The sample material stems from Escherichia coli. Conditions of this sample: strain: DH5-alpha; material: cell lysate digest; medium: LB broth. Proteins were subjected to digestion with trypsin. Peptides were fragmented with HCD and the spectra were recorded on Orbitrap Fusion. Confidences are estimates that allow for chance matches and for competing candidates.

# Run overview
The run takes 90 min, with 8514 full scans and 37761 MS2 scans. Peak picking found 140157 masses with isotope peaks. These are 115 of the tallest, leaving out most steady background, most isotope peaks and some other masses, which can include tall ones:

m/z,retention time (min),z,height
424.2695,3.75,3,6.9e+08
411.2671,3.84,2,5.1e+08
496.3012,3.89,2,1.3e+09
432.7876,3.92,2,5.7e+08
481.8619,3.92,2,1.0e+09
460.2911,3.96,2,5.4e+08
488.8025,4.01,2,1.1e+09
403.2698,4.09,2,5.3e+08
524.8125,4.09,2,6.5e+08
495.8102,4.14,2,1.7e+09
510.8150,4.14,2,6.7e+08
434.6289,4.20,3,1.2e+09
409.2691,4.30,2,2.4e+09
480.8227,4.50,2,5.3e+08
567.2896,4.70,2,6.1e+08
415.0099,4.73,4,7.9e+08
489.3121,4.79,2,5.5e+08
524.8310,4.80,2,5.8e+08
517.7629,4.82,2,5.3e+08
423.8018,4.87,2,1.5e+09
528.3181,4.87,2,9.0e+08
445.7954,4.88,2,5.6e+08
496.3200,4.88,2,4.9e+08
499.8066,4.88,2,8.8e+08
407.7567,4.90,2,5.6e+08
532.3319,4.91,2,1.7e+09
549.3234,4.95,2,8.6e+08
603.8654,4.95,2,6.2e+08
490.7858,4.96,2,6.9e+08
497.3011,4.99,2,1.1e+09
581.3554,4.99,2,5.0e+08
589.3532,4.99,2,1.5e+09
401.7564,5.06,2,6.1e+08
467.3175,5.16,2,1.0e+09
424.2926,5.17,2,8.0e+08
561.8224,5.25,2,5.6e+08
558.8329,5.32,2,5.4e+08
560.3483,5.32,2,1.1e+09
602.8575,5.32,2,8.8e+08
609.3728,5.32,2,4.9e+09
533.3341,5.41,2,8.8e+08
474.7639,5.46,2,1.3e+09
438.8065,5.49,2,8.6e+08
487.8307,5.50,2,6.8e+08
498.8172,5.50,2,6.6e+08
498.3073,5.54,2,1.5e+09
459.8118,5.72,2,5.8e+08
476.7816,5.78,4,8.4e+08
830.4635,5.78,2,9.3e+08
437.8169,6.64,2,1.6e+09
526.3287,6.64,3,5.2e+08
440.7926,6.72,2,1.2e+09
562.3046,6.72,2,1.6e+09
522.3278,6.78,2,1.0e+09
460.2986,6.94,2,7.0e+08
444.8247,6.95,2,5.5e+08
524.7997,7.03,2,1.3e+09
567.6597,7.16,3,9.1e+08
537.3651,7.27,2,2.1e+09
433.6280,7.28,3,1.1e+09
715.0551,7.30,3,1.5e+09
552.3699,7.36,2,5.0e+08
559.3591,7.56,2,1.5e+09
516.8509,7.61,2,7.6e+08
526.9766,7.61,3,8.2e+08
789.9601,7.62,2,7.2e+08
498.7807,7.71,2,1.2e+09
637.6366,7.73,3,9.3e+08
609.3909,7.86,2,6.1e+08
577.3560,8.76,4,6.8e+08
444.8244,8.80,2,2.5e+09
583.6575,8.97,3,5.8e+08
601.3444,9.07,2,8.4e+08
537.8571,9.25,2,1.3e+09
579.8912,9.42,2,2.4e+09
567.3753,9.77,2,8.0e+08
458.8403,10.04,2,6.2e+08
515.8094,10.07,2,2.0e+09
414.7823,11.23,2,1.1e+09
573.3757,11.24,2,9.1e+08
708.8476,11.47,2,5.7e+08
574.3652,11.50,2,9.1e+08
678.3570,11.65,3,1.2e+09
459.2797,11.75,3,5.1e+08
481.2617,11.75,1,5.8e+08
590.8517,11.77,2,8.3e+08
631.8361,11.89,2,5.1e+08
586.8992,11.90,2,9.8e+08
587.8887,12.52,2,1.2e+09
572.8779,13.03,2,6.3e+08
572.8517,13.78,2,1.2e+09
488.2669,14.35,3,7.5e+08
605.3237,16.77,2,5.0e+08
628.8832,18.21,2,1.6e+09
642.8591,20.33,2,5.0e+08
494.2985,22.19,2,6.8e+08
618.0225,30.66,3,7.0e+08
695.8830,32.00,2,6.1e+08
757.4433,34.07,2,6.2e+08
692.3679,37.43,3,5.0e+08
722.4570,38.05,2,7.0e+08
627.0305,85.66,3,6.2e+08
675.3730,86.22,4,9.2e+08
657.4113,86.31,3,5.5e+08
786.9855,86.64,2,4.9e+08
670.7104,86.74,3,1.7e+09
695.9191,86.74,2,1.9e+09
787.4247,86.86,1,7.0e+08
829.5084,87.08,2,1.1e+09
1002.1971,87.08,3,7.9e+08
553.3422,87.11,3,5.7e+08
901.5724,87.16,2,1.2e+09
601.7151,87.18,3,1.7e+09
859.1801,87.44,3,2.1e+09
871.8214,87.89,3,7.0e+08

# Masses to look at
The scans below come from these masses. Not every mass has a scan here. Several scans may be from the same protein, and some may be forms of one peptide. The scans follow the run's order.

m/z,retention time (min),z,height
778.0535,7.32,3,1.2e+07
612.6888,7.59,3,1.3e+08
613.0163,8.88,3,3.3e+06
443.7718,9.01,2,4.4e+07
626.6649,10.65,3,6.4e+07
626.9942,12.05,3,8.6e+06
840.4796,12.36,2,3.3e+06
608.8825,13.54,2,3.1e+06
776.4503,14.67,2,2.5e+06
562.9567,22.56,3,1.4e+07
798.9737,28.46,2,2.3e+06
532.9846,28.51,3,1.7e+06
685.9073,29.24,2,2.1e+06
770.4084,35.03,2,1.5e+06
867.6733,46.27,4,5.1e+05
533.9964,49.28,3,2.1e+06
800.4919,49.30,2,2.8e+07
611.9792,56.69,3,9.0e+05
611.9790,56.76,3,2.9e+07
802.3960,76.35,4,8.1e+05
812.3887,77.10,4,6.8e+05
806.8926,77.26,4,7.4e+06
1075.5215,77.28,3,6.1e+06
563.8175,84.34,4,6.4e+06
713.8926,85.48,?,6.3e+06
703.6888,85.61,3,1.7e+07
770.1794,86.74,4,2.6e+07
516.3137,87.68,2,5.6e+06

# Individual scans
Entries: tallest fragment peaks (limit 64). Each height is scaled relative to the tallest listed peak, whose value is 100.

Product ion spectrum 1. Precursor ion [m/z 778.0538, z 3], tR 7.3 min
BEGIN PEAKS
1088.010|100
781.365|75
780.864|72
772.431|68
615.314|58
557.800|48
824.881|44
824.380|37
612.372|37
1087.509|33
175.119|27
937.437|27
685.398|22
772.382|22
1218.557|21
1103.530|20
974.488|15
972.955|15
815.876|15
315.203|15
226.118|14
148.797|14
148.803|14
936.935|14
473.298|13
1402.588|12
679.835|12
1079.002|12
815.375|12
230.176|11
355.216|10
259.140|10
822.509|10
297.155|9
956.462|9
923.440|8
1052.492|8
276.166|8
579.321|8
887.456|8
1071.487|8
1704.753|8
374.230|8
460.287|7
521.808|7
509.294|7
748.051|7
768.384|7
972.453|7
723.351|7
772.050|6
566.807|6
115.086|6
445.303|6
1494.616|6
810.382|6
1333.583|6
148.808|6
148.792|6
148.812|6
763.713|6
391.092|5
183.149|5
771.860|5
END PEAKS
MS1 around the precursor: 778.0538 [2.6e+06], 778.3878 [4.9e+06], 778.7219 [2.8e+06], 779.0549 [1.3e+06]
Peptide candidates:
* (+229.16)-SGVRPLC(+57.02)DDESDSPQAITR, 99%
Protein: Aerobic glycerol-3-phosphate dehydrogenase (glpD, P13035)
Interpreted peaks:
* 781.365 = b12^2+ M+1
* 780.864 = b12^2+
* 772.431 = y7
* 615.314 = b9^2+
* 557.800 = b8^2+
* 824.881 = b13^2+ M+1
* 824.380 = b13^2+
* 612.372 = b4-17
* 175.119 = y1
* 937.437 = b15^2+ M+1
* 685.398 = y6
* 772.382 = precursor-17^3+
* 1218.557 = y11
* 1103.530 = y10
* 974.488 = y9
* 972.955 = b16^2+ M+1
* 815.876 = b13-17^2+
* 315.203 = b4^2+
* 226.118 = int. PQ
* 936.935 = b15^2+
* 473.298 = b3
* 679.835 = b10^2+
* 815.375 = b13-18^2+
* 355.216 = b5-17^2+
* 259.140 = y2-17
* 822.509 = b6-17
* 297.155 = int. PQA
* 276.166 = y2
* 887.456 = y8
* 374.230 = b2
* 460.287 = y4
* 972.453 = b16^2+
* 723.351 = b11^2+
* 772.050 = precursor-18^3+
* 445.303 = a3
* 1333.583 = y12
* 391.092 = int. C(+57.02)DD
* 771.860 = b12-18^2+

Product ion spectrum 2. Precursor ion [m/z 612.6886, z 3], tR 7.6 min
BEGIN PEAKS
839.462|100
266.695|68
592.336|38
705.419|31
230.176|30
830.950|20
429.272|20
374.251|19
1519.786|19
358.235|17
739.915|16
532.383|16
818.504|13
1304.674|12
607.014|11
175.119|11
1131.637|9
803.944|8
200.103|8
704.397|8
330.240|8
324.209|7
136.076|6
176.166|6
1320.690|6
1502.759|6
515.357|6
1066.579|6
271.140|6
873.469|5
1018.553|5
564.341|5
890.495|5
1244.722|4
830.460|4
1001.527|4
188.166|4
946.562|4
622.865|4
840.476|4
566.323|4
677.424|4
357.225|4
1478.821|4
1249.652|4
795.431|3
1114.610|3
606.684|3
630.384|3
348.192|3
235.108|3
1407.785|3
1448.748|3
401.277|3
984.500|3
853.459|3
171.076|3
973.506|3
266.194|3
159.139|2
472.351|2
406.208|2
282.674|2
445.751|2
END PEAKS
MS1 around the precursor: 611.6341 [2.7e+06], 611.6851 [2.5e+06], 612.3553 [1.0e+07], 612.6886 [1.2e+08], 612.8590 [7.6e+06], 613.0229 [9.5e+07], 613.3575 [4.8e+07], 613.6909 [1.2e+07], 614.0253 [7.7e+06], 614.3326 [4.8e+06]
Peptide candidates:
* (+229.16)-QAYILQNEDK(+229.16)R, 99%
Protein: Aerobic glycerol-3-phosphate dehydrogenase (glpD, P13035)
Interpreted peaks:
* 266.695 = y2^2+
* 592.336 = b3
* 705.419 = b4
* 429.272 = b2
* 358.235 = b1
* 739.915 = y10^2+
* 532.383 = y2
* 818.504 = b5
* 1304.674 = b9
* 607.014 = precursor-17^3+
* 175.119 = y1
* 1131.637 = y7
* 704.397 = y9^2+
* 330.240 = a1
* 324.209 = y3^2+
* 136.076 = imm. Y
* 515.357 = y2-17
* 873.469 = y5-17
* 1018.553 = y6
* 564.341 = a3
* 890.495 = y5
* 1244.722 = y8
* 1001.527 = y6-17
* 946.562 = b6
* 622.865 = y8^2+
* 566.323 = y7^2+
* 677.424 = a4
* 1478.821 = y10
* 1114.610 = y7-17
* 606.684 = precursor-18^3+
* 630.384 = y3-17
* 348.192 = int. AYI
* 235.108 = int. AY
* 1407.785 = y9
* 401.277 = a2
* 445.751 = y5^2+

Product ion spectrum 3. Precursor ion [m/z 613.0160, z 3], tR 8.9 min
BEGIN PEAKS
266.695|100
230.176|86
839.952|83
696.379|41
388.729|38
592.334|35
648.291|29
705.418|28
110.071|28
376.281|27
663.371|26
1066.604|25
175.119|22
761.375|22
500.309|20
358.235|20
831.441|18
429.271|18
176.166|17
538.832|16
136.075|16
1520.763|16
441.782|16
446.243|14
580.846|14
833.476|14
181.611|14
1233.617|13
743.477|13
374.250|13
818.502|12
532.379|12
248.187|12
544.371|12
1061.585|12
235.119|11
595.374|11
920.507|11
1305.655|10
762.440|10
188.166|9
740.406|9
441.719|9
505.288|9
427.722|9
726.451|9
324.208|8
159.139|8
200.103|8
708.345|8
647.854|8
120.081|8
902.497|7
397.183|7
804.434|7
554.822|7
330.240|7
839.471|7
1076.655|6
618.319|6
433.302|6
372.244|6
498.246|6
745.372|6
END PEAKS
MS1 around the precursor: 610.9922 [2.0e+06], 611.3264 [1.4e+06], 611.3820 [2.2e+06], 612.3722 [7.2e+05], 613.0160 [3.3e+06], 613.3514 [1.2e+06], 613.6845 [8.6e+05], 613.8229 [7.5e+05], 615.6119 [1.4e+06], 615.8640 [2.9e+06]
Compared with scan 2, this peptide measures about 0.98 Da heavier. Shared peaks include scan 2's b2, b3, b4, b5, y1, y2, y2^2+ and y3^2+. Shifted by that mass, divided by the ion's charge: scan 2's b9 to 1305.655, y5^2+ to 446.243, y10^2+ to 740.406.
Peptide candidates:
* (+229.16)-QAYILQN(+0.98)EDK(+229.16)R, 95%
Protein: Aerobic glycerol-3-phosphate dehydrogenase (glpD, P13035)
Interpreted peaks:
* 266.695 = y2^2+
* 696.379 = y9-17^2+
* 388.729 = y4^2+
* 592.334 = b3
* 705.418 = b4
* 175.119 = y1
* 358.235 = b1
* 429.271 = b2
* 136.075 = imm. Y
* 446.243 = y5^2+
* 818.502 = b5
* 532.379 = y2
* 1061.585 = b7
* 1305.655 = b9
* 740.406 = y10^2+
* 324.208 = y3^2+
* 330.240 = a1

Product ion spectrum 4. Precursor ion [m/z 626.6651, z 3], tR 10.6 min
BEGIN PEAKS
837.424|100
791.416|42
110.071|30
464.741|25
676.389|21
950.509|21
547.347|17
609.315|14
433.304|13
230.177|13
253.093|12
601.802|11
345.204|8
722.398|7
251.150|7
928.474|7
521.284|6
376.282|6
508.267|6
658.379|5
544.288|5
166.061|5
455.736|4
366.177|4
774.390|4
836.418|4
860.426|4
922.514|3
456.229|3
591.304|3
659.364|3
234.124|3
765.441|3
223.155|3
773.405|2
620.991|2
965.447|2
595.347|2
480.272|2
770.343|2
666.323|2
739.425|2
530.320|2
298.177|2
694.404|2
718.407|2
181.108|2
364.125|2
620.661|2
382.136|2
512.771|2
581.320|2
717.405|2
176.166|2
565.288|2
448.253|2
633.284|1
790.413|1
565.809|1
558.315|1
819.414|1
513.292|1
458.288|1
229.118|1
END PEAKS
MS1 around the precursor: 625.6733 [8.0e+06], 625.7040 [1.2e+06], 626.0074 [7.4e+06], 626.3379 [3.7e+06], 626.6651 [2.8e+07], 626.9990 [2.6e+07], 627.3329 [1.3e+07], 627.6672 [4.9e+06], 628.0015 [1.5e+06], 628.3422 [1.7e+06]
Peptide candidates:
* (+229.16)-DYTLDIHDENGK(+229.16), 99%
Protein: Aerobic glycerol-3-phosphate dehydrogenase (glpD, P13035)
Interpreted peaks:
* 837.424 = b5
* 791.416 = y5
* 110.071 = imm. H
* 464.741 = y6^2+
* 676.389 = y4
* 950.509 = b6
* 547.347 = y3
* 609.315 = b3
* 433.304 = y2
* 253.093 = int. HD
* 601.802 = b8^2+
* 345.204 = b1
* 722.398 = b4
* 251.150 = int. IH
* 928.474 = y6
* 521.284 = y7^2+
* 376.282 = y1
* 508.267 = b2
* 658.379 = y4-18
* 544.288 = b7^2+
* 455.736 = y6-18^2+
* 366.177 = int. DIH
* 774.390 = y5-17
* 922.514 = a6
* 456.229 = y6-17^2+
* 591.304 = b3-18
* 659.364 = y4-17
* 223.155 = int. IH-28
* 773.405 = y5-18
* 620.991 = precursor-17^3+
* 480.272 = a2
* 666.323 = b9^2+
* 530.320 = y3-17
* 694.404 = a4
* 364.125 = int. HDE-18
* 620.661 = precursor-18^3+
* 382.136 = int. HDE
* 512.771 = y7-17^2+
* 581.320 = a3
* 819.414 = b5-18
* 229.118 = int. LD

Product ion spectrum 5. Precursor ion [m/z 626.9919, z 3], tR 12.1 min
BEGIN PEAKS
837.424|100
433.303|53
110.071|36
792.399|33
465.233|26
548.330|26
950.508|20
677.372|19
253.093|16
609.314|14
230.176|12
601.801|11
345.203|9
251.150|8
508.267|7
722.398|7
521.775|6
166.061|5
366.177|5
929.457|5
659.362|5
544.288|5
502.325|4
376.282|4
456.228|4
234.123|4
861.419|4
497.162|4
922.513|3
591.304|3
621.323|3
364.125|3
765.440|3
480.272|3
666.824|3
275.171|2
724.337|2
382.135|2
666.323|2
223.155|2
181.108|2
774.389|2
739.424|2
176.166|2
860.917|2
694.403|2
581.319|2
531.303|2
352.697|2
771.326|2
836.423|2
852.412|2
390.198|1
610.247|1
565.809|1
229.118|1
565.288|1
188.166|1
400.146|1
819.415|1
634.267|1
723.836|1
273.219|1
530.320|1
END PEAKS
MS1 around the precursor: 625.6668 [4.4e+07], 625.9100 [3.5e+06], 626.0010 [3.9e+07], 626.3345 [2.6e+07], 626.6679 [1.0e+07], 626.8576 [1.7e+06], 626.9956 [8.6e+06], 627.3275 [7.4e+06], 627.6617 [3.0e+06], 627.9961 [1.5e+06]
Compared with scan 4, this peptide measures about 0.98 Da heavier. Shared peaks include that scan's b4, b5, b6, b7^2+, b8^2+, b9^2+, y1 and y2. Shifted by that mass, divided by the ion's charge: that scan's y3 to 548.330, y4 to 677.372, y5 to 792.399, y6 to 929.457, y6^2+ to 465.233.
Peptide candidates:
* (+229.16)-DYTLDIHDEN(+0.98)GK(+229.16), 99%
Protein: Aerobic glycerol-3-phosphate dehydrogenase (glpD, P13035)
Interpreted peaks:
* 837.424 = b5
* 433.303 = y2
* 110.071 = imm. H
* 792.399 = y5
* 465.233 = y6^2+
* 548.330 = y3
* 950.508 = b6
* 677.372 = y4
* 253.093 = int. HD
* 609.314 = b3
* 601.801 = b8^2+
* 345.203 = b1
* 251.150 = int. IH
* 508.267 = b2
* 722.398 = b4
* 521.775 = y7^2+
* 366.177 = int. DIH
* 929.457 = y6
* 659.362 = y4-18
* 544.288 = b7^2+
* 376.282 = y1
* 456.228 = y6-18^2+
* 497.162 = int. HDEN(+0.98)
* 922.513 = a6
* 591.304 = b3-18
* 621.323 = precursor-17^3+
* 364.125 = int. HDE-18
* 480.272 = a2
* 666.824 = b9^2+ M+1
* 382.135 = int. HDE
* 666.323 = b9^2+
* 223.155 = int. IH-28
* 774.389 = y5-18
* 694.403 = a4
* 581.319 = a3
* 531.303 = y3-17
* 229.118 = int. LD
* 819.415 = b5-18
* 723.836 = b10^2+
* 530.320 = y3-18

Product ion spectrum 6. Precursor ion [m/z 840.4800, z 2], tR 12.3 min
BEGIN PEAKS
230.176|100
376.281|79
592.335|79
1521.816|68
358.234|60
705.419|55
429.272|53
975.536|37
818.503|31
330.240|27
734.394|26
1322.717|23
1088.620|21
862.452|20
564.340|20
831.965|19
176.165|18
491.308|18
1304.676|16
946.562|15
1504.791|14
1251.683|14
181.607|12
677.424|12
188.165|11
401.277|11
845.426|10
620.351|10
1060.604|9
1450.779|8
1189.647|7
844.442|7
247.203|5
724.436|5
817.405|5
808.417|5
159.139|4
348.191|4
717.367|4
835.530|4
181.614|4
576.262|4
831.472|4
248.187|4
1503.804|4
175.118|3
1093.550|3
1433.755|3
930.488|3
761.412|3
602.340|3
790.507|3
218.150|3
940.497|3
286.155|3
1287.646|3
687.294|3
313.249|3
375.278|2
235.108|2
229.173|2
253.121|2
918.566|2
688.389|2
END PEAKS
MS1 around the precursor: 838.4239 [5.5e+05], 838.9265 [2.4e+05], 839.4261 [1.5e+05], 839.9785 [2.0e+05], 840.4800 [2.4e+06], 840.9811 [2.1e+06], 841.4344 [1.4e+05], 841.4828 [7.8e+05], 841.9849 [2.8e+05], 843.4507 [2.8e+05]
Compared with scan 2, the neutral mass is about 156.10 Da lighter. The peaks in common include that scan's b1, b2, b3, b4, b5, b6 and b9. Moved by the same mass: that scan's y2 to 376.281 (y1 here), y5 to 734.394 (y4 here), y6 to 862.452 (y5 here), y7 to 975.536 (y6 here), y8 to 1088.620 (y7 here).
Peptide candidates:
* (+229.16)-QAYILQNEDK(+229.16), 99%
Protein: Aerobic glycerol-3-phosphate dehydrogenase (glpD, P13035)
Interpreted peaks:
* 376.281 = y1
* 592.335 = b3
* 358.234 = b1
* 705.419 = b4
* 429.272 = b2
* 975.536 = y6
* 818.503 = b5
* 330.240 = a1
* 734.394 = y4
* 1322.717 = y9
* 1088.620 = y7
* 862.452 = y5
* 564.340 = a3
* 831.965 = precursor-17^2+
* 491.308 = y2
* 1304.676 = b9
* 946.562 = b6
* 1251.683 = y8
* 677.424 = a4
* 401.277 = a2
* 845.426 = y5-17
* 620.351 = y3
* 1060.604 = b7
* 1189.647 = b8
* 844.442 = y5-18
* 717.367 = y4-17
* 831.472 = precursor-18^2+
* 602.340 = y3-18
* 790.507 = a5
* 1287.646 = b9-17
* 235.108 = int. AY
* 918.566 = a6
* 688.389 = b4-17

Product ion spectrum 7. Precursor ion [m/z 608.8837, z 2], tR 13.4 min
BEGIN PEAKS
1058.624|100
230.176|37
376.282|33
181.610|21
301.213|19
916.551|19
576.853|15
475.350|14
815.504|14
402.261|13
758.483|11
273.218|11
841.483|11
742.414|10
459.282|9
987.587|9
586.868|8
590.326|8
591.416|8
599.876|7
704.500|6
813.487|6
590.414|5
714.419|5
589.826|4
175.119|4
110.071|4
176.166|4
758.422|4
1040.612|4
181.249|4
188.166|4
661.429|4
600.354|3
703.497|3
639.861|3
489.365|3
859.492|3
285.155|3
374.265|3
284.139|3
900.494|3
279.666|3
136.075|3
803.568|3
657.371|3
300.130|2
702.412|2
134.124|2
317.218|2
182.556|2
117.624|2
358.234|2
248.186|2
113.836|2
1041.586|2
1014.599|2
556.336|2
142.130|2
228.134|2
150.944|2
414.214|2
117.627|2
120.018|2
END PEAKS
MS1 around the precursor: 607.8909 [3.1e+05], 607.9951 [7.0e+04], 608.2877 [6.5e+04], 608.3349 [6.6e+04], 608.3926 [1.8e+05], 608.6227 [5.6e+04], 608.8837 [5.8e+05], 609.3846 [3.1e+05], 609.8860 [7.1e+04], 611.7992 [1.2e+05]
Peptide candidates:
* (+229.16)-ATGPWVK(+229.16), 99%
Protein: Aerobic glycerol-3-phosphate dehydrogenase (glpD, P13035)
Interpreted peaks:
* 376.282 = y1
* 301.213 = b1
* 916.551 = y6
* 475.350 = y2
* 815.504 = y5
* 402.261 = b2
* 758.483 = y4
* 273.218 = a1
* 841.483 = b6
* 742.414 = b5
* 459.282 = b3
* 599.876 = precursor-18^2+
* 813.487 = a6
* 714.419 = a5
* 661.429 = y3
* 374.265 = a2
* 556.336 = b4

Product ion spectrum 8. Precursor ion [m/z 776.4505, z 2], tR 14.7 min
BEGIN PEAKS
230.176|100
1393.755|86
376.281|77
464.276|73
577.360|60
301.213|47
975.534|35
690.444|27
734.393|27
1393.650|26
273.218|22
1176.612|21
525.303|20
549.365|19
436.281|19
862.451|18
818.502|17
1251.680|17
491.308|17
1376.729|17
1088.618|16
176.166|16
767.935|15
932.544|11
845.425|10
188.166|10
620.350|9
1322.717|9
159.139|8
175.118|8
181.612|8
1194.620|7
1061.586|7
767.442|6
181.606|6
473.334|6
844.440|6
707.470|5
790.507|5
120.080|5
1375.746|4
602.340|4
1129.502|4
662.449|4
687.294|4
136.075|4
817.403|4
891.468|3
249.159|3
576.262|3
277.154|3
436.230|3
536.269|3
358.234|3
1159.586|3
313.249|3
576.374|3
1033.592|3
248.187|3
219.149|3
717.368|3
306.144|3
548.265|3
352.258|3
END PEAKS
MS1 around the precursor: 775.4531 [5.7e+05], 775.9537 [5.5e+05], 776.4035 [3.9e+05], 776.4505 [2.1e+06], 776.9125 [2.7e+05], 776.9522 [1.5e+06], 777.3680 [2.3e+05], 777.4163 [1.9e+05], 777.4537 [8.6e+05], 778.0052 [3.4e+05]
Compared with scan 6, this peptide measures about 128.06 Da lighter. The peaks in common include that scan's y1, y2, y3, y4, y5, y6, y7 and y8. Moved by the same mass: that scan's b2 to 301.213 (b1 here), b3 to 464.276 (b2 here), b4 to 577.360 (b3 here), b5 to 690.444 (b4 here), b6 to 818.502 (b5 here).
Peptide candidates:
* (+229.16)-AYILQNEDK(+229.16), 99%
Protein: Aerobic glycerol-3-phosphate dehydrogenase (glpD, P13035)
Interpreted peaks:
* 376.281 = y1
* 464.276 = b2
* 577.360 = b3
* 301.213 = b1
* 975.534 = y6
* 690.444 = b4
* 734.393 = y4
* 273.218 = a1
* 1176.612 = b8
* 549.365 = a3
* 436.281 = a2
* 862.451 = y5
* 818.502 = b5
* 1251.680 = y8
* 491.308 = y2
* 1088.618 = y7
* 767.935 = precursor-17^2+
* 932.544 = b6
* 845.425 = y5-17
* 620.350 = y3
* 1061.586 = b7
* 767.442 = precursor-18^2+
* 844.440 = y5-18
* 790.507 = a5
* 602.340 = y3-18
* 662.449 = a4
* 136.075 = imm. Y
* 249.159 = int. YI-28
* 277.154 = int. YI
* 1159.586 = b8-17
* 1033.592 = a7
* 717.368 = y4-17

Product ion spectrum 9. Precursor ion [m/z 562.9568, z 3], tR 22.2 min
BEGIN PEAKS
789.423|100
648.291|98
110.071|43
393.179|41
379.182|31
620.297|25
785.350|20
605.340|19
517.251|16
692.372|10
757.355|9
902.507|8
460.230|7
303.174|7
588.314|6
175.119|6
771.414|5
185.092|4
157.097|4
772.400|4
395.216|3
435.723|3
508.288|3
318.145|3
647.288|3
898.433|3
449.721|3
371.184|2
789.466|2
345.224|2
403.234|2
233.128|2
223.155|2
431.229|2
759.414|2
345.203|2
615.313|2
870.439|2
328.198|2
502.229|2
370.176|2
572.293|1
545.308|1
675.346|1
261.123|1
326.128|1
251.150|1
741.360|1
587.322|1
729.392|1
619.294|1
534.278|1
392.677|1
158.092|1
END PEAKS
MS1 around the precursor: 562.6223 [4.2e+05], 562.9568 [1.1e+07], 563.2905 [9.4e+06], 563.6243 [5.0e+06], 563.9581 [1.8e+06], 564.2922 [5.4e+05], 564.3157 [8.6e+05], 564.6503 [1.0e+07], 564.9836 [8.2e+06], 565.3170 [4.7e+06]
Peptide candidates:
* (+229.16)-DDGMHLPSPYGIR, 99%
Protein: Aerobic glycerol-3-phosphate dehydrogenase (glpD, P13035)
Interpreted peaks:
* 789.423 = y7
* 648.291 = b4
* 110.071 = imm. H
* 393.179 = b5^2+
* 785.350 = b5
* 605.340 = y5
* 517.251 = b3
* 692.372 = y6
* 902.507 = y8
* 460.230 = b2
* 303.174 = y5^2+
* 588.314 = y5-17
* 175.119 = y1
* 771.414 = y7-18
* 185.092 = int. PS
* 157.097 = int. PS-28
* 772.400 = y7-17
* 395.216 = y7^2+
* 508.288 = y4
* 318.145 = int. PYG
* 898.433 = b6
* 449.721 = b6^2+
* 345.224 = y3
* 233.128 = int. PY-28
* 223.155 = int. HL-28
* 431.229 = int. PYGI
* 615.313 = int. PSPYGI
* 870.439 = a6
* 328.198 = y3-17
* 502.229 = int. PSPYG
* 675.346 = y6-17
* 261.123 = int. PY
* 326.128 = int. GMH
* 251.150 = int. HL
* 158.092 = y1-17

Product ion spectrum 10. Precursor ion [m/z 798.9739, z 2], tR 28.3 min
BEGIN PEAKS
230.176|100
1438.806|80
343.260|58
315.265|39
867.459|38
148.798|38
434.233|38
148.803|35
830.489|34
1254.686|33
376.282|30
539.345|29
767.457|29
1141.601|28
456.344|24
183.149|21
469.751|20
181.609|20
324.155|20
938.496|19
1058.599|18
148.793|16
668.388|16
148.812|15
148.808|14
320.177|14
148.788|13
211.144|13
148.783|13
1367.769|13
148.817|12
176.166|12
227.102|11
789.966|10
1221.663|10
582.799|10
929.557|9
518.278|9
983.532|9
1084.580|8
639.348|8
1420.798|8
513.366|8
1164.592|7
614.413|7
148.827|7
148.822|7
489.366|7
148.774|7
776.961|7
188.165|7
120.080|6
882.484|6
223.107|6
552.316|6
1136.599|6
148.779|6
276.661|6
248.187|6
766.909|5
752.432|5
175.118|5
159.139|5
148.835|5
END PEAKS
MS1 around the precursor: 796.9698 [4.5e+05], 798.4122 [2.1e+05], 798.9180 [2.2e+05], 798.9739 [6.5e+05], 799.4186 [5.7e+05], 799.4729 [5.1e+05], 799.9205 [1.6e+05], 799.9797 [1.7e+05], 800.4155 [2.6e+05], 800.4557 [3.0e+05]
Peptide candidates:
* (+229.16)-IIGTTDVEYK(+229.16), 99%
Protein: Aerobic glycerol-3-phosphate dehydrogenase (glpD, P13035)
Interpreted peaks:
* 343.260 = b1
* 315.265 = a1
* 830.489 = b6
* 1254.686 = y9
* 376.282 = y1
* 539.345 = y2
* 767.457 = y4
* 1141.601 = y8
* 456.344 = b2
* 1058.599 = b8
* 668.388 = y3
* 789.966 = precursor-18^2+
* 1221.663 = b9
* 929.557 = b7
* 983.532 = y6
* 1084.580 = y7
* 513.366 = b3
* 614.413 = b4
* 882.484 = y5

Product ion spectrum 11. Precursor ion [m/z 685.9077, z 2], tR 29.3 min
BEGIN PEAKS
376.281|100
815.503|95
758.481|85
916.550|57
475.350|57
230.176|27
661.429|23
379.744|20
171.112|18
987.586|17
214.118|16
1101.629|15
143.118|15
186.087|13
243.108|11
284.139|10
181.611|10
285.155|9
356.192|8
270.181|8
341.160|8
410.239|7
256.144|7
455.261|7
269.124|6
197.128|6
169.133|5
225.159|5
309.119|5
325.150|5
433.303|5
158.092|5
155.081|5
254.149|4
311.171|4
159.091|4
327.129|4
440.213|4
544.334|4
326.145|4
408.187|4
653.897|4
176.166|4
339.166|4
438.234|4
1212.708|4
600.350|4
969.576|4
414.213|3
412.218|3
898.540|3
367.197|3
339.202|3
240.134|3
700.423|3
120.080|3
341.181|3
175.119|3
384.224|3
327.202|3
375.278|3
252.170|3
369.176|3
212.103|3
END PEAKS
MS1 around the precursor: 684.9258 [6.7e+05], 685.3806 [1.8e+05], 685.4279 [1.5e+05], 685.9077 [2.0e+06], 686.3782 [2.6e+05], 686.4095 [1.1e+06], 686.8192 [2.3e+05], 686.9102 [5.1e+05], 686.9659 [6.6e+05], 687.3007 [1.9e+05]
Against scan 7, this peptide measures about 154.05 Da heavier. Recurring here: that scan's y1, y2, y3, y4, y5 and y6. Moved by the same mass: scan 7's b1 to 455.261 (b5 here).
Peptide candidates:
* GLVNATGPWVK(+229.16), 99%
Protein: Aerobic glycerol-3-phosphate dehydrogenase (glpD, P13035)
Interpreted peaks:
* 376.281 = y1
* 815.503 = y5
* 758.481 = y4
* 916.550 = y6
* 475.350 = y2
* 661.429 = y3
* 171.112 = b2
* 987.586 = y7
* 214.118 = int. VN
* 1101.629 = y8
* 143.118 = a2
* 186.087 = int. NA
* 284.139 = int. PW
* 285.155 = int. VNA
* 270.181 = b3
* 341.160 = int. GPW
* 256.144 = int. PW-28
* 455.261 = b5
* 158.092 = int. NA-28
* 155.081 = int. GP
* 159.091 = imm. W
* 438.234 = b5-17
* 969.576 = y7-18
* 898.540 = y6-18
* 367.197 = b4-17
* 384.224 = b4
* 327.202 = int. LVN
* 252.170 = b3-18

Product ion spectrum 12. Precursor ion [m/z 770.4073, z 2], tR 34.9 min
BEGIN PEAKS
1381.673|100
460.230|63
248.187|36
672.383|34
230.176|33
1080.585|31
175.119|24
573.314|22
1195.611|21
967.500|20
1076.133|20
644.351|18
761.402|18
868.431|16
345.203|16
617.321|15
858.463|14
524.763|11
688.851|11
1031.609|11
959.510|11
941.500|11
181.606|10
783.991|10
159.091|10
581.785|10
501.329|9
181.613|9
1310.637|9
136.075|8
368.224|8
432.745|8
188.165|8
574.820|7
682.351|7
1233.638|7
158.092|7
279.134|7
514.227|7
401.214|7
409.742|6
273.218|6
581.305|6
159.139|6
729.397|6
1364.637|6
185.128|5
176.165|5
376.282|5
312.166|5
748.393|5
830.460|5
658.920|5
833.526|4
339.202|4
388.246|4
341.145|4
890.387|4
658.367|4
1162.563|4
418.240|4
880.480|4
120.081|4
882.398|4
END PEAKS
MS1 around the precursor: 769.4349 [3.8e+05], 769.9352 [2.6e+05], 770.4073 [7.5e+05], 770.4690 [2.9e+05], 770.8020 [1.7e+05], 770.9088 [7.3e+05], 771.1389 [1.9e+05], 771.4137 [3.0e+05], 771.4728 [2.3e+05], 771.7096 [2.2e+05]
Peptide candidates:
* (+229.16)-DDIVWTYSGVR, 99%
Protein: Aerobic glycerol-3-phosphate dehydrogenase (glpD, P13035)
Interpreted peaks:
* 460.230 = b2
* 672.383 = b4
* 1080.585 = y9
* 175.119 = y1
* 573.314 = b3
* 1195.611 = y10
* 967.500 = y8
* 761.402 = precursor-18^2+
* 868.431 = y7
* 345.203 = b1
* 858.463 = b5
* 959.510 = b6
* 941.500 = b6-18
* 159.091 = imm. W
* 136.075 = imm. Y
* 682.351 = y6
* 158.092 = y1-17
* 401.214 = y4-17
* 581.305 = y5
* 830.460 = a5
* 418.240 = y4

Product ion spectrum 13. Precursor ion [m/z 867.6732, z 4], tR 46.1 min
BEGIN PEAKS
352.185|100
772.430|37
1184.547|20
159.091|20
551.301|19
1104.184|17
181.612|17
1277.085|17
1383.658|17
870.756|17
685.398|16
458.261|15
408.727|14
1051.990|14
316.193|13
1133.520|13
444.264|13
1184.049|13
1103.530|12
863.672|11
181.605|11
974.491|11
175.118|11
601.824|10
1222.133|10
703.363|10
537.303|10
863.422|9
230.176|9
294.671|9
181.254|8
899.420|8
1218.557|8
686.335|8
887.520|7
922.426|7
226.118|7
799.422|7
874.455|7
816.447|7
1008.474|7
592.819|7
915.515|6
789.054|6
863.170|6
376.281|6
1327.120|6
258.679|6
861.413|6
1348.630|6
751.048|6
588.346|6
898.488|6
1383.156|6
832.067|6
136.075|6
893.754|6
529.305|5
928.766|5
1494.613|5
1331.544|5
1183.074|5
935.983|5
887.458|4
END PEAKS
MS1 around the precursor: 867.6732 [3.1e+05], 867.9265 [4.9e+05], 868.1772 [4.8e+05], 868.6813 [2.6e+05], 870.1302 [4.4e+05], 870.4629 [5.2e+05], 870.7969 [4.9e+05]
Relative to scan 1, this peptide measures about 1135.52 Da heavier. The peaks in common include scan 1's y1, y6, y7, y8, y9, y10 and y11. Shifted by that mass, divided by the ion's charge: that scan's b9^2+ to 1183.074 (b18^2+ here), b12^2+ to 1348.630 (b21^2+ here).
Peptide candidates:
* (+229.16)-SRDDIVWTYSGVRPLC(+57.02)DDESDSPQAITR, 99%
Protein: Aerobic glycerol-3-phosphate dehydrogenase (glpD, P13035)
Interpreted peaks:
* 352.185 = b4^2+
* 772.430 = y7
* 1184.547 = y21^2+ M+1
* 159.091 = imm. W
* 551.301 = b7^2+
* 1277.085 = y22^2+
* 1383.658 = y24^2+ M+1
* 685.398 = y6
* 458.261 = b6^2+
* 408.727 = b5^2+
* 1051.990 = y19^2+
* 1133.520 = y20^2+
* 1184.049 = y21^2+
* 1103.530 = y10
* 863.672 = precursor-17^4+ M+1
* 974.491 = y9
* 175.118 = y1
* 601.824 = b8^2+
* 703.363 = b4
* 863.422 = precursor-17^4+
* 294.671 = b3^2+
* 899.420 = b21^3+
* 1218.557 = y11
* 686.335 = b4-17
* 887.520 = a6
* 226.118 = int. PQ
* 799.422 = b5-17
* 874.455 = b13-17^2+
* 816.447 = b5
* 1008.474 = y18^2+
* 592.819 = b8-18^2+
* 915.515 = b6
* 789.054 = b18^3+
* 863.170 = precursor-18^4+
* 1348.630 = b21^2+
* 588.346 = y5
* 898.488 = b6-17
* 1383.156 = y24^2+
* 832.067 = b19^3+
* 136.075 = imm. Y
* 1183.074 = b18^2+
* 887.458 = y8

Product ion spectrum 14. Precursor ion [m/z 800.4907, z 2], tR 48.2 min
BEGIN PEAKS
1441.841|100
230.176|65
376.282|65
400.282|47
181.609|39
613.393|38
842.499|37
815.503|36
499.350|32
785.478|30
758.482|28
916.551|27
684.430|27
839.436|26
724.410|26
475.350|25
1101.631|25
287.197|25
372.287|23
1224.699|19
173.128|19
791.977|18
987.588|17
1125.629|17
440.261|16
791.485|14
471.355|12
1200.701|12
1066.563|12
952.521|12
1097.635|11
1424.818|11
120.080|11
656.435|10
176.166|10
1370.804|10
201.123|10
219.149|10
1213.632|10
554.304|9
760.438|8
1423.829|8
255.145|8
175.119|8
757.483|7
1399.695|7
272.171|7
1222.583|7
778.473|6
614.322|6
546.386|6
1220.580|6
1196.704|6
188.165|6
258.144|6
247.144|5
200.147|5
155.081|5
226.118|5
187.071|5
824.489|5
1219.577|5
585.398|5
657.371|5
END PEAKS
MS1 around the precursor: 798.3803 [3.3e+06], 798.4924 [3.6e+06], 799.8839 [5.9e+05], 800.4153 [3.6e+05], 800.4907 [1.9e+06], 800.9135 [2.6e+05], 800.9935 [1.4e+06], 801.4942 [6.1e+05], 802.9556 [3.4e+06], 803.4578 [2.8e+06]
Relative to scan 11, this peptide measures about 229.17 Da heavier. Shared peaks include that scan's y1, y2, y4, y5, y6, y7 and y8. Shifted by that mass: that scan's b2 to 400.282, b3 to 499.350, b4 to 613.393, b5 to 684.430.
Peptide candidates:
* (+229.16)-GLVNATGPWVK(+229.16), 99%
Protein: Aerobic glycerol-3-phosphate dehydrogenase (glpD, P13035)
Interpreted peaks:
* 376.282 = y1
* 400.282 = b2
* 613.393 = b4
* 842.499 = b7
* 815.503 = y5
* 499.350 = b3
* 785.478 = b6
* 758.482 = y4
* 916.551 = y6
* 684.430 = b5
* 475.350 = y2
* 1101.631 = y8
* 287.197 = b1
* 372.287 = a2
* 1224.699 = b10
* 791.977 = precursor-17^2+
* 987.588 = y7
* 1125.629 = b9
* 791.485 = precursor-18^2+
* 471.355 = a3
* 1200.701 = y9
* 1097.635 = a9
* 656.435 = a5
* 757.483 = a6
* 1196.704 = a10
* 155.081 = int. GP
* 824.489 = b7-18
* 585.398 = a4

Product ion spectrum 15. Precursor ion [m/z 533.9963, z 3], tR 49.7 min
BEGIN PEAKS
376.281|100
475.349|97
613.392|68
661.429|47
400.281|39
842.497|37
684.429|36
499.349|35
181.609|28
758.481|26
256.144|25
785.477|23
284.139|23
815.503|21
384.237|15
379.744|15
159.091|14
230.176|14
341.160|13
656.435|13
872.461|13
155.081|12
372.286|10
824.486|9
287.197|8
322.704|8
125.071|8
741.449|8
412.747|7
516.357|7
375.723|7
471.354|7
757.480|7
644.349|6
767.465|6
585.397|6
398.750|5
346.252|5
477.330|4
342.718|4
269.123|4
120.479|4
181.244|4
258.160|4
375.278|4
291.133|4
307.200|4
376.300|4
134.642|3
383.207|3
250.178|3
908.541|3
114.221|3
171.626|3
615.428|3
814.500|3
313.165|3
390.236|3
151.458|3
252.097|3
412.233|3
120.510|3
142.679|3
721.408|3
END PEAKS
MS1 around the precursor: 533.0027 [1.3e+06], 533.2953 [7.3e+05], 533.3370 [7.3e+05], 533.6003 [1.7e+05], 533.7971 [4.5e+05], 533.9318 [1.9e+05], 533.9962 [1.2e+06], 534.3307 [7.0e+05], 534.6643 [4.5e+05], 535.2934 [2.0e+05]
The same neutral mass as scan 14, at another charge, but 2 min later. The peaks in common include scan 14's b4, b5, b6, b7, y1, y2, y4 and y5.
Peptide candidates:
* (+229.16)-GLVNATGPWVK(+229.16), 99%
Protein: Aerobic glycerol-3-phosphate dehydrogenase (glpD, P13035)
Interpreted peaks:
* 376.281 = y1
* 475.349 = y2
* 613.392 = b4
* 661.429 = y3
* 400.281 = b2
* 842.497 = b7
* 684.429 = b5
* 499.349 = b3
* 758.481 = y4
* 785.477 = b6
* 815.503 = y5
* 379.744 = y4^2+
* 159.091 = imm. W
* 656.435 = a5
* 155.081 = int. GP
* 372.286 = a2
* 824.486 = b7-18
* 287.197 = b1
* 322.704 = y3-17^2+
* 741.449 = y4-17
* 471.354 = a3
* 757.480 = a6
* 767.465 = b6-18
* 585.397 = a4
* 814.500 = a7

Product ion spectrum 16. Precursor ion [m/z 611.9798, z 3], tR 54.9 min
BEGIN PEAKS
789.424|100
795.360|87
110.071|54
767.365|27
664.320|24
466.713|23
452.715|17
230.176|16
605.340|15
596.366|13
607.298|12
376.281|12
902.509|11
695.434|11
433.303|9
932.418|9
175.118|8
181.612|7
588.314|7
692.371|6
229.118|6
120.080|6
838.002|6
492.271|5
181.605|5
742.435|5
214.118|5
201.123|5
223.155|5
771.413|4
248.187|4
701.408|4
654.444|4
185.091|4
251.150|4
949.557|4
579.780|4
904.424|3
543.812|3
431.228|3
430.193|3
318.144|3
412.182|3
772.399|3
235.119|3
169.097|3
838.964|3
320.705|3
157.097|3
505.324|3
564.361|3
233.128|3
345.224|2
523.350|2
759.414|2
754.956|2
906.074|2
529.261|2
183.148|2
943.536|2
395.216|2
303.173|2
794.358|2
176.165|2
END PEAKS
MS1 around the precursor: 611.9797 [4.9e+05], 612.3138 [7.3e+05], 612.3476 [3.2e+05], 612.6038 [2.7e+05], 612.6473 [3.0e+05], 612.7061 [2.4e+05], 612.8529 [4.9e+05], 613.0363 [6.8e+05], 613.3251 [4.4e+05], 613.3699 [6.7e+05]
Against scan 9, this peptide measures about 147.07 Da heavier. Shared peaks include scan 9's y1, y3, y5, y5^2+, y6, y7, y7^2+ and y8. Moved by the same mass, divided by the ion's charge: that scan's b2 to 607.298 (b3 here), b3 to 664.320 (b4 here), b4 to 795.360 (b5 here), b5 to 932.418 (b6 here), b5^2+ to 466.713 (b6^2+ here).
Peptide candidates:
* (+229.16)-FDDGMHLPSPYGIR, 99%
Protein: Aerobic glycerol-3-phosphate dehydrogenase (glpD, P13035)
Interpreted peaks:
* 789.424 = y7
* 795.360 = b5
* 110.071 = imm. H
* 664.320 = b4
* 466.713 = b6^2+
* 605.340 = y5
* 607.298 = b3
* 902.509 = y8
* 932.418 = b6
* 175.118 = y1
* 588.314 = y5-17
* 692.371 = y6
* 120.080 = imm. F
* 492.271 = b2
* 223.155 = int. HL-28
* 771.413 = y7-18
* 185.091 = int. PS
* 251.150 = int. HL
* 904.424 = a6
* 431.228 = int. PYGI
* 318.144 = int. PYG
* 772.399 = y7-17
* 157.097 = int. PS-28
* 345.224 = y3
* 395.216 = y7^2+
* 303.173 = y5^2+

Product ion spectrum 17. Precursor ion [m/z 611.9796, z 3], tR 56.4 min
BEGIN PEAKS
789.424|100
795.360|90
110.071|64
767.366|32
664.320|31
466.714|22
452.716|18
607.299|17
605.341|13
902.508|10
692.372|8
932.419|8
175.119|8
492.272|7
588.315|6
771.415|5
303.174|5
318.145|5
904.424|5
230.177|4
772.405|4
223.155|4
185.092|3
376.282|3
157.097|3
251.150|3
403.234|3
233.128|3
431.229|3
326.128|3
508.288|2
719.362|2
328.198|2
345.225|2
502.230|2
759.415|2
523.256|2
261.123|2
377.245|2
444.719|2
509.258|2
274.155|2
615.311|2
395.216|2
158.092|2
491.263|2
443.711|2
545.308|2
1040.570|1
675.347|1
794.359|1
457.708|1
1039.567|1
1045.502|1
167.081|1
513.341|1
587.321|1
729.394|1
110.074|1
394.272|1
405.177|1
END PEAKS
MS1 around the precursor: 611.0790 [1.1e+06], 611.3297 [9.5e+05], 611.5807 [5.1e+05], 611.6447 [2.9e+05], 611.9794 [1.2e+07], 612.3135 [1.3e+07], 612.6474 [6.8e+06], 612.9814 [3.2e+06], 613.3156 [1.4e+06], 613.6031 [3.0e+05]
The same precursor as scan 16, but 2 min later. The peaks in common include that scan's y1, y3, y5, y5^2+, y6, y7, y7^2+ and y8.
Peptide candidates:
* (+229.16)-FDDGMHLPSPYGIR, 99%
Protein: Aerobic glycerol-3-phosphate dehydrogenase (glpD, P13035)
Interpreted peaks:
* 789.424 = y7
* 795.360 = b5
* 110.071 = imm. H
* 664.320 = b4
* 466.714 = b6^2+
* 607.299 = b3
* 605.341 = y5
* 902.508 = y8
* 692.372 = y6
* 932.419 = b6
* 175.119 = y1
* 492.272 = b2
* 588.315 = y5-17
* 771.415 = y7-18
* 303.174 = y5^2+
* 318.145 = int. PYG
* 904.424 = a6
* 772.405 = y7-17
* 223.155 = int. HL-28
* 185.092 = int. PS
* 157.097 = int. PS-28
* 251.150 = int. HL
* 233.128 = int. PY-28
* 431.229 = int. PYGI
* 326.128 = int. GMH
* 508.288 = y4
* 328.198 = y3-17
* 345.225 = y3
* 502.230 = int. PSPYG
* 523.256 = b7^2+
* 261.123 = int. PY
* 615.311 = int. PSPYGI
* 395.216 = y7^2+
* 158.092 = y1-17
* 491.263 = y4-17
* 1040.570 = y9 M+1
* 675.347 = y6-17
* 457.708 = b6-18^2+
* 1039.567 = y9
* 1045.502 = b7
* 167.081 = int. PS-18
* 405.177 = int. SPYG

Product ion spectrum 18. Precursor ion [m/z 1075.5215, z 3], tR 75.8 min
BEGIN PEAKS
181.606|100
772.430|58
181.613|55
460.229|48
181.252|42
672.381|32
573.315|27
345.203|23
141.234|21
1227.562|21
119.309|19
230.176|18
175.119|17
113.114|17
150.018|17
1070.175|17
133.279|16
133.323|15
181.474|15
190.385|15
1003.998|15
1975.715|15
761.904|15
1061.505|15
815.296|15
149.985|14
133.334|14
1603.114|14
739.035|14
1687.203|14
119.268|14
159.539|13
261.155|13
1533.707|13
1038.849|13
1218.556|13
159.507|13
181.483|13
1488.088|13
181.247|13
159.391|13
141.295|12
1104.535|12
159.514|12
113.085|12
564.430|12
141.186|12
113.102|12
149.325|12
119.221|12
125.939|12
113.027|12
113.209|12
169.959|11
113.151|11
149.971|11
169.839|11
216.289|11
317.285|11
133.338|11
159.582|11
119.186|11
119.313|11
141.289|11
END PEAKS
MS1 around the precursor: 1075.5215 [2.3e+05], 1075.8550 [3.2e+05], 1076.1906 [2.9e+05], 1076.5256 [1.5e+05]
Compared with scan 13, the neutral mass is about 243.12 Da lighter. Shared peaks include that scan's y1, y7 and y11. Shifted by that mass, divided by the ion's charge: scan 13's b5 to 573.315 (b3 here), b6 to 672.381 (b4 here), b18^2+ to 1061.505 (b16^2+ here).
Peptide candidates:
* (+229.16)-DDIVWTYSGVRPLC(+57.02)DDESDSPQAITR, 90%
Protein: Aerobic glycerol-3-phosphate dehydrogenase (glpD, P13035)
Interpreted peaks:
* 772.430 = y7
* 460.229 = b2
* 672.381 = b4
* 573.315 = b3
* 345.203 = b1
* 175.119 = y1
* 1003.998 = b15^2+
* 1061.505 = b16^2+
* 1218.556 = y11
* 1104.535 = b7-18

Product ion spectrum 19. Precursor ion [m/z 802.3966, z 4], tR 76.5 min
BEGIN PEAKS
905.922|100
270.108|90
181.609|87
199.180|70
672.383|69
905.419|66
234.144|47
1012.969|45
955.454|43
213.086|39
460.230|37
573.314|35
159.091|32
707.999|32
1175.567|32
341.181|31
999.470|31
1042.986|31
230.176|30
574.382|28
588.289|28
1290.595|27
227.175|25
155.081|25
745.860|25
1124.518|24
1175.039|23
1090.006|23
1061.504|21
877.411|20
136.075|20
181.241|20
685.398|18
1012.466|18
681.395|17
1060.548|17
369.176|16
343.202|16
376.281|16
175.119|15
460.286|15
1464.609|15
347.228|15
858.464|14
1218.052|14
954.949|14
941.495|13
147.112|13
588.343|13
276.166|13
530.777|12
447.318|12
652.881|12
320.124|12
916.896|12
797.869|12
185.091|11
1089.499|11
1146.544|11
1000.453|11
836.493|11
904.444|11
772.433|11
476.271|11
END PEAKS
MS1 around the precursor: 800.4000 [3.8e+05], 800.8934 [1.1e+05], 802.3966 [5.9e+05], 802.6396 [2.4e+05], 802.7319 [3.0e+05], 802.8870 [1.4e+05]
Peptide candidates:
* (+229.16)-DDIVWTYSGVRPLC(+57.02)DDESD(-18.01)SPQAITR, 30%
* (+229.16)-DDIVWTYSGVRPLC(+57.02)DDES(-18.01)DSPQAITR, 25%
* (+229.16)-DDIVWTYSGVRPLC(+57.02)DDE(-18.01)SDSPQAITR, 20%
The site of the modification is ambiguous.
Protein: Aerobic glycerol-3-phosphate dehydrogenase (glpD, P13035), if the peptide is right
Interpreted peaks for the first candidate:
* 672.383 = b4
* 460.230 = b2
* 573.314 = b3
* 159.091 = imm. W
* 999.470 = y18^2+
* 1042.986 = y19^2+
* 1124.518 = y20^2+
* 1175.039 = y21^2+
* 1061.504 = b16^2+
* 136.075 = imm. Y
* 685.398 = y6
* 343.202 = y6^2+
* 175.119 = y1
* 460.286 = y4
* 858.464 = b5
* 1218.052 = b19^2+
* 941.495 = b6-18
* 588.343 = y5
* 276.166 = y2
* 772.433 = y7

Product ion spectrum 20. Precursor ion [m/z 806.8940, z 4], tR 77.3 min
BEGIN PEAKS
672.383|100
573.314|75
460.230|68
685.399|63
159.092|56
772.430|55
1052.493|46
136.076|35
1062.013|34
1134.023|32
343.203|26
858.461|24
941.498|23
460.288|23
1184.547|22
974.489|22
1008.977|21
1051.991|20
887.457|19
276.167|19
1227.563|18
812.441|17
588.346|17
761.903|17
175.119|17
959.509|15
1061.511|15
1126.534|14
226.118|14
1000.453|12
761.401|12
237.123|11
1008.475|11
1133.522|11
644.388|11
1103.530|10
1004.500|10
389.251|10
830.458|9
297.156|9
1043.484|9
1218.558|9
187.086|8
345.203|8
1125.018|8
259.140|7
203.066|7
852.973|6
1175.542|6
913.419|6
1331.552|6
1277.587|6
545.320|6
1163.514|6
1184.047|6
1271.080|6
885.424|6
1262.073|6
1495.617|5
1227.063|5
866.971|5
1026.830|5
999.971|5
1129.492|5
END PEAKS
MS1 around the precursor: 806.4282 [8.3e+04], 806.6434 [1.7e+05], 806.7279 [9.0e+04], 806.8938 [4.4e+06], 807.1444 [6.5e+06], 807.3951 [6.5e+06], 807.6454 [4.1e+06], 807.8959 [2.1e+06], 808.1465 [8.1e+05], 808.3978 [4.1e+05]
Same neutral mass as scan 18, at another charge, but 2 min later. Shared peaks include scan 18's b4, b16^2+, y1, y7 and y11.
Peptide candidates:
* (+229.16)-DDIVWTYSGVRPLC(+57.02)DDESDSPQAITR, 99%
Protein: Aerobic glycerol-3-phosphate dehydrogenase (glpD, P13035)
Interpreted peaks:
* 672.383 = b4
* 685.399 = y6
* 159.092 = imm. W
* 772.430 = y7
* 1052.493 = y19^2+ M+1
* 136.076 = imm. Y
* 1062.013 = b16^2+ M+1
* 343.203 = y6^2+
* 858.461 = b5
* 941.498 = b6-18
* 460.288 = y4
* 974.489 = y9
* 1008.977 = y18^2+ M+1
* 1051.991 = y19^2+
* 887.457 = y8
* 276.167 = y2
* 588.346 = y5
* 761.903 = b11^2+ M+1
* 175.119 = y1
* 959.509 = b6
* 1061.511 = b16^2+
* 226.118 = int. PQ
* 761.401 = b11^2+
* 1008.475 = y18^2+
* 1133.522 = y20^2+
* 1103.530 = y10
* 389.251 = y3
* 830.458 = a5
* 297.156 = int. PQA
* 1043.484 = y19-17^2+
* 1218.558 = y11
* 1125.018 = y20-17^2+
* 259.140 = y2-17
* 203.066 = int. SD
* 1175.542 = y21-17^2+
* 1184.047 = y21^2+
* 1262.073 = b20-17^2+
* 1227.063 = b19^2+
* 999.971 = y18-17^2+

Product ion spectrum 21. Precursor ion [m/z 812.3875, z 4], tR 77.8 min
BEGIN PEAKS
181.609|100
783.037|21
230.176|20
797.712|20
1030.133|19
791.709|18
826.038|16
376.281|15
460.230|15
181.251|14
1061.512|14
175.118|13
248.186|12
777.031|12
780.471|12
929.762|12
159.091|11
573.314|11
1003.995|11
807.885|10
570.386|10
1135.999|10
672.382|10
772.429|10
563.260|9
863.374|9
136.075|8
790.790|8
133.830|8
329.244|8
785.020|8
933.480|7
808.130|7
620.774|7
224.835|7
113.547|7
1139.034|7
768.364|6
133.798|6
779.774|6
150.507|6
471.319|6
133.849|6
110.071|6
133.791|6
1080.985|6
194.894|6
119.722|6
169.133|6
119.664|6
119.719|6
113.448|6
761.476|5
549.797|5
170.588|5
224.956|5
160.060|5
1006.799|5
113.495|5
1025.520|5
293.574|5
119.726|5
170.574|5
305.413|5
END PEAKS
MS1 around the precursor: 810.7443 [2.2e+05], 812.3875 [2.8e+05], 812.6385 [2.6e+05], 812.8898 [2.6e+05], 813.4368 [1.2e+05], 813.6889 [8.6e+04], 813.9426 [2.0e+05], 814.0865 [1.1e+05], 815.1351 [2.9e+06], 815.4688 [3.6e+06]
Peptide candidates:
* (+229.16)-DDIVWTYSGVRPLC(+57.02)DDESDSPQAITR + a sodium ion in place of a proton (+21.982 Da) (site open), 40%
Protein: Aerobic glycerol-3-phosphate dehydrogenase (glpD, P13035), if the peptide is right
Interpreted peaks:
* 460.230 = b2
* 1061.512 = b16^2+
* 175.118 = y1
* 929.762 = y24^3+
* 159.091 = imm. W
* 573.314 = b3
* 1003.995 = b15^2+
* 807.885 = precursor-18^4+
* 1135.999 = y20-17^2+
* 672.382 = b4
* 772.429 = y7
* 563.260 = y10^2+
* 863.374 = y15^2+
* 136.075 = imm. Y
* 808.130 = precursor-17^4+
* 620.774 = y11^2+

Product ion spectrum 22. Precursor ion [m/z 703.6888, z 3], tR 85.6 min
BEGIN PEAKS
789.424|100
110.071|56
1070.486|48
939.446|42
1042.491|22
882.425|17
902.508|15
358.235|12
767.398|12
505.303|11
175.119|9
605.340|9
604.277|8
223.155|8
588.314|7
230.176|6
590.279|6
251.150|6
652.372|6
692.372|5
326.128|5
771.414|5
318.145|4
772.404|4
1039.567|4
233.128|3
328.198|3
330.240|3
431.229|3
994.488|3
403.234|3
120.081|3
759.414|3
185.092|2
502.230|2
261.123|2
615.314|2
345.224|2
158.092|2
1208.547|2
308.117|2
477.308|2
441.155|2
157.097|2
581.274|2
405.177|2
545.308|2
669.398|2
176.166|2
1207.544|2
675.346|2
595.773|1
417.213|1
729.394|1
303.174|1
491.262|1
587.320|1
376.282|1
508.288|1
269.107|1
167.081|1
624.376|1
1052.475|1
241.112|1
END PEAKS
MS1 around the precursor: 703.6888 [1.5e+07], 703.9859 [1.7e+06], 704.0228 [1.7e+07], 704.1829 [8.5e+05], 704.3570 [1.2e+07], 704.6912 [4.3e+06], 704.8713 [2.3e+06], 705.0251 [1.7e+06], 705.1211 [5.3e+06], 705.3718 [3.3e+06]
Compared with scan 16, the neutral mass is about 275.13 Da heavier. Recurring here: scan 16's y1, y3, y5, y5^2+, y6, y7 and y8. Moved by the same mass: scan 16's b2 to 767.398 (b4 here), b3 to 882.425 (b5 here), b4 to 939.446 (b6 here), b5 to 1070.486 (b7 here), b6 to 1207.544 (b8 here).
Peptide candidates:
* (+229.16)-QFFDDGMHLPSPYGIR, 99%
Protein: Aerobic glycerol-3-phosphate dehydrogenase (glpD, P13035)
Interpreted peaks:
* 789.424 = y7
* 110.071 = imm. H
* 1070.486 = b7
* 939.446 = b6
* 1042.491 = a7
* 882.425 = b5
* 902.508 = y8
* 358.235 = b1
* 767.398 = b4
* 505.303 = b2
* 175.119 = y1
* 605.340 = y5
* 604.277 = b8^2+
* 223.155 = int. HL-28
* 588.314 = y5-17
* 251.150 = int. HL
* 652.372 = b3
* 692.372 = y6
* 326.128 = int. GMH
* 771.414 = y7-18
* 318.145 = int. PYG
* 772.404 = y7-17
* 1039.567 = y9
* 233.128 = int. PY-28
* 328.198 = y3-17
* 330.240 = a1
* 431.229 = int. PYGI
* 120.081 = imm. F
* 185.092 = int. PS
* 502.230 = int. PSPYG
* 261.123 = int. PY
* 615.314 = int. PSPYGI
* 345.224 = y3
* 158.092 = y1-17
* 1208.547 = b8 M+1
* 477.308 = a2
* 441.155 = int. DGMH
* 157.097 = int. PS-28
* 405.177 = int. SPYG
* 1207.544 = b8
* 675.346 = y6-17
* 303.174 = y5^2+
* 491.262 = y4-17
* 508.288 = y4
* 269.107 = int. MH
* 167.081 = int. PS-18
* 624.376 = a3
* 1052.475 = b7-18
* 241.112 = int. MH-28

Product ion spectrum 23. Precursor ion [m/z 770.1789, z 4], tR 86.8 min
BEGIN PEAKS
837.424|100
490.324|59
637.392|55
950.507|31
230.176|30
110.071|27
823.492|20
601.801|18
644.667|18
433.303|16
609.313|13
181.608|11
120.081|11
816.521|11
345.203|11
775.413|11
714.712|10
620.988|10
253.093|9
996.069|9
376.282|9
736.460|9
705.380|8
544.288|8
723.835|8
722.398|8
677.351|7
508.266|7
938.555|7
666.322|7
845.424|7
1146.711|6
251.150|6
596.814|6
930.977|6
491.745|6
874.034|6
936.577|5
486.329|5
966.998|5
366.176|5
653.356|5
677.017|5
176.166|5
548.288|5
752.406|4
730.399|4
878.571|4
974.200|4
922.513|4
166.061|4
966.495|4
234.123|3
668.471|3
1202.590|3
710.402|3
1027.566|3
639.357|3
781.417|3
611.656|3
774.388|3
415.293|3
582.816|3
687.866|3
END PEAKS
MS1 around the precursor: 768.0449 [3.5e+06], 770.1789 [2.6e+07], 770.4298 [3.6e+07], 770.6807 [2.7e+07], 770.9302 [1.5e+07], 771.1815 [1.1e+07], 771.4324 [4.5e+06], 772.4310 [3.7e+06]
Against scan 5, the neutral mass is about 1198.73 Da heavier. Recurring here: that scan's b5, b6, b7^2+, b8^2+, b9^2+, b10^2+, y1 and y2.
Peptide candidates:
* (+229.16)-DYTLDIHDEN(+0.98)GK(+229.16)APLLSVFGGK(+229.16), 99%
Protein: Aerobic glycerol-3-phosphate dehydrogenase (glpD, P13035)
Interpreted peaks:
* 837.424 = b5
* 490.324 = y3
* 637.392 = y4
* 950.507 = b6
* 110.071 = imm. H
* 823.492 = y6
* 601.801 = b8^2+
* 644.667 = b13^3+
* 433.303 = y2
* 609.313 = b3
* 120.081 = imm. F
* 816.521 = y12^2+
* 345.203 = b1
* 714.712 = b15^3+
* 620.988 = b12^3+
* 253.093 = int. HD
* 996.069 = y15^2+
* 376.282 = y1
* 736.460 = y5
* 544.288 = b7^2+
* 723.835 = b10^2+
* 722.398 = b4
* 677.351 = b14^3+ M+1
* 508.266 = b2
* 938.555 = y14^2+
* 666.322 = b9^2+
* 1146.711 = y9
* 251.150 = int. IH
* 930.977 = b12^2+
* 874.034 = y13^2+
* 936.577 = y7
* 486.329 = int. GK(+229.16)A
* 966.998 = b13^2+ M+1
* 366.176 = int. DIH
* 677.017 = b14^3+
* 752.406 = b16^3+
* 922.513 = a6
* 966.495 = b13^2+
* 1202.590 = b8
* 781.417 = b17^3+

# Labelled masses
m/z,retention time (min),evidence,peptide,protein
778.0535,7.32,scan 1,(+229.16)-SGVRPLC(+57.02)DDESDSPQAITR,glpD
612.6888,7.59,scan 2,(+229.16)-QAYILQNEDK(+229.16)R,glpD
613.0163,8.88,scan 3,(+229.16)-QAYILQN(+0.98)EDK(+229.16)R,glpD
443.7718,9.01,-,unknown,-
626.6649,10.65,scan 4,(+229.16)-DYTLDIHDENGK(+229.16),glpD
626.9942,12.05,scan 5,(+229.16)-DYTLDIHDEN(+0.98)GK(+229.16),glpD
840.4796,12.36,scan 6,(+229.16)-QAYILQNEDK(+229.16),glpD
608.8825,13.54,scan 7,(+229.16)-ATGPWVK(+229.16),glpD
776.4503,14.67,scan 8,(+229.16)-AYILQNEDK(+229.16),glpD
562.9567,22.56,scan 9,(+229.16)-DDGMHLPSPYGIR,glpD
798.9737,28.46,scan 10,(+229.16)-IIGTTDVEYK(+229.16),glpD
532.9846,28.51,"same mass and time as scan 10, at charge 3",(+229.16)-IIGTTDVEYK(+229.16),glpD
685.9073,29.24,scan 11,GLVNATGPWVK(+229.16),glpD
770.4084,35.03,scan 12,(+229.16)-DDIVWTYSGVR,glpD
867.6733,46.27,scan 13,(+229.16)-SRDDIVWTYSGVRPLC(+57.02)DDESDSPQAITR,glpD
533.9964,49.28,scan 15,(+229.16)-GLVNATGPWVK(+229.16),glpD
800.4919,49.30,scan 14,(+229.16)-GLVNATGPWVK(+229.16),glpD
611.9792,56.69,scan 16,(+229.16)-FDDGMHLPSPYGIR,glpD
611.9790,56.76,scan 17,(+229.16)-FDDGMHLPSPYGIR,glpD
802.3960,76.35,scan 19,(+229.16)-DDIVWTYSGVRPLC(+57.02)DDESD(-18.01)SPQAITR (only a guess),"glpD, if the peptide is right"
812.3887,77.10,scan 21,"(+229.16)-DDIVWTYSGVRPLC(+57.02)DDESDSPQAITR, carrying a sodium ion in place of a proton (+21.982 Da) at an undetermined site (only a guess)","glpD, if the peptide is right"
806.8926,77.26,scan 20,(+229.16)-DDIVWTYSGVRPLC(+57.02)DDESDSPQAITR,glpD
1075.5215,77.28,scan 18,(+229.16)-DDIVWTYSGVRPLC(+57.02)DDESDSPQAITR,glpD
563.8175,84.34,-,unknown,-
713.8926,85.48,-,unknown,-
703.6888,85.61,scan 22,(+229.16)-QFFDDGMHLPSPYGIR,glpD
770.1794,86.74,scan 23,(+229.16)-DYTLDIHDEN(+0.98)GK(+229.16)APLLSVFGGK(+229.16),glpD
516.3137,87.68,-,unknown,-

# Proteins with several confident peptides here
- Scans 1, 2, 3, 4, 5, 6, 7, 8, 9, 10, 11, 12, 13, 14, 15, 16, 17, 18, 20, 22 and 23: 15 peptides of Aerobic glycerol-3-phosphate dehydrogenase (glpD, P13035). These scans cover residues 201-227, 244-254, 267-276 and 305-354 of its 501 residues. Scans 19 and 21 may belong here too.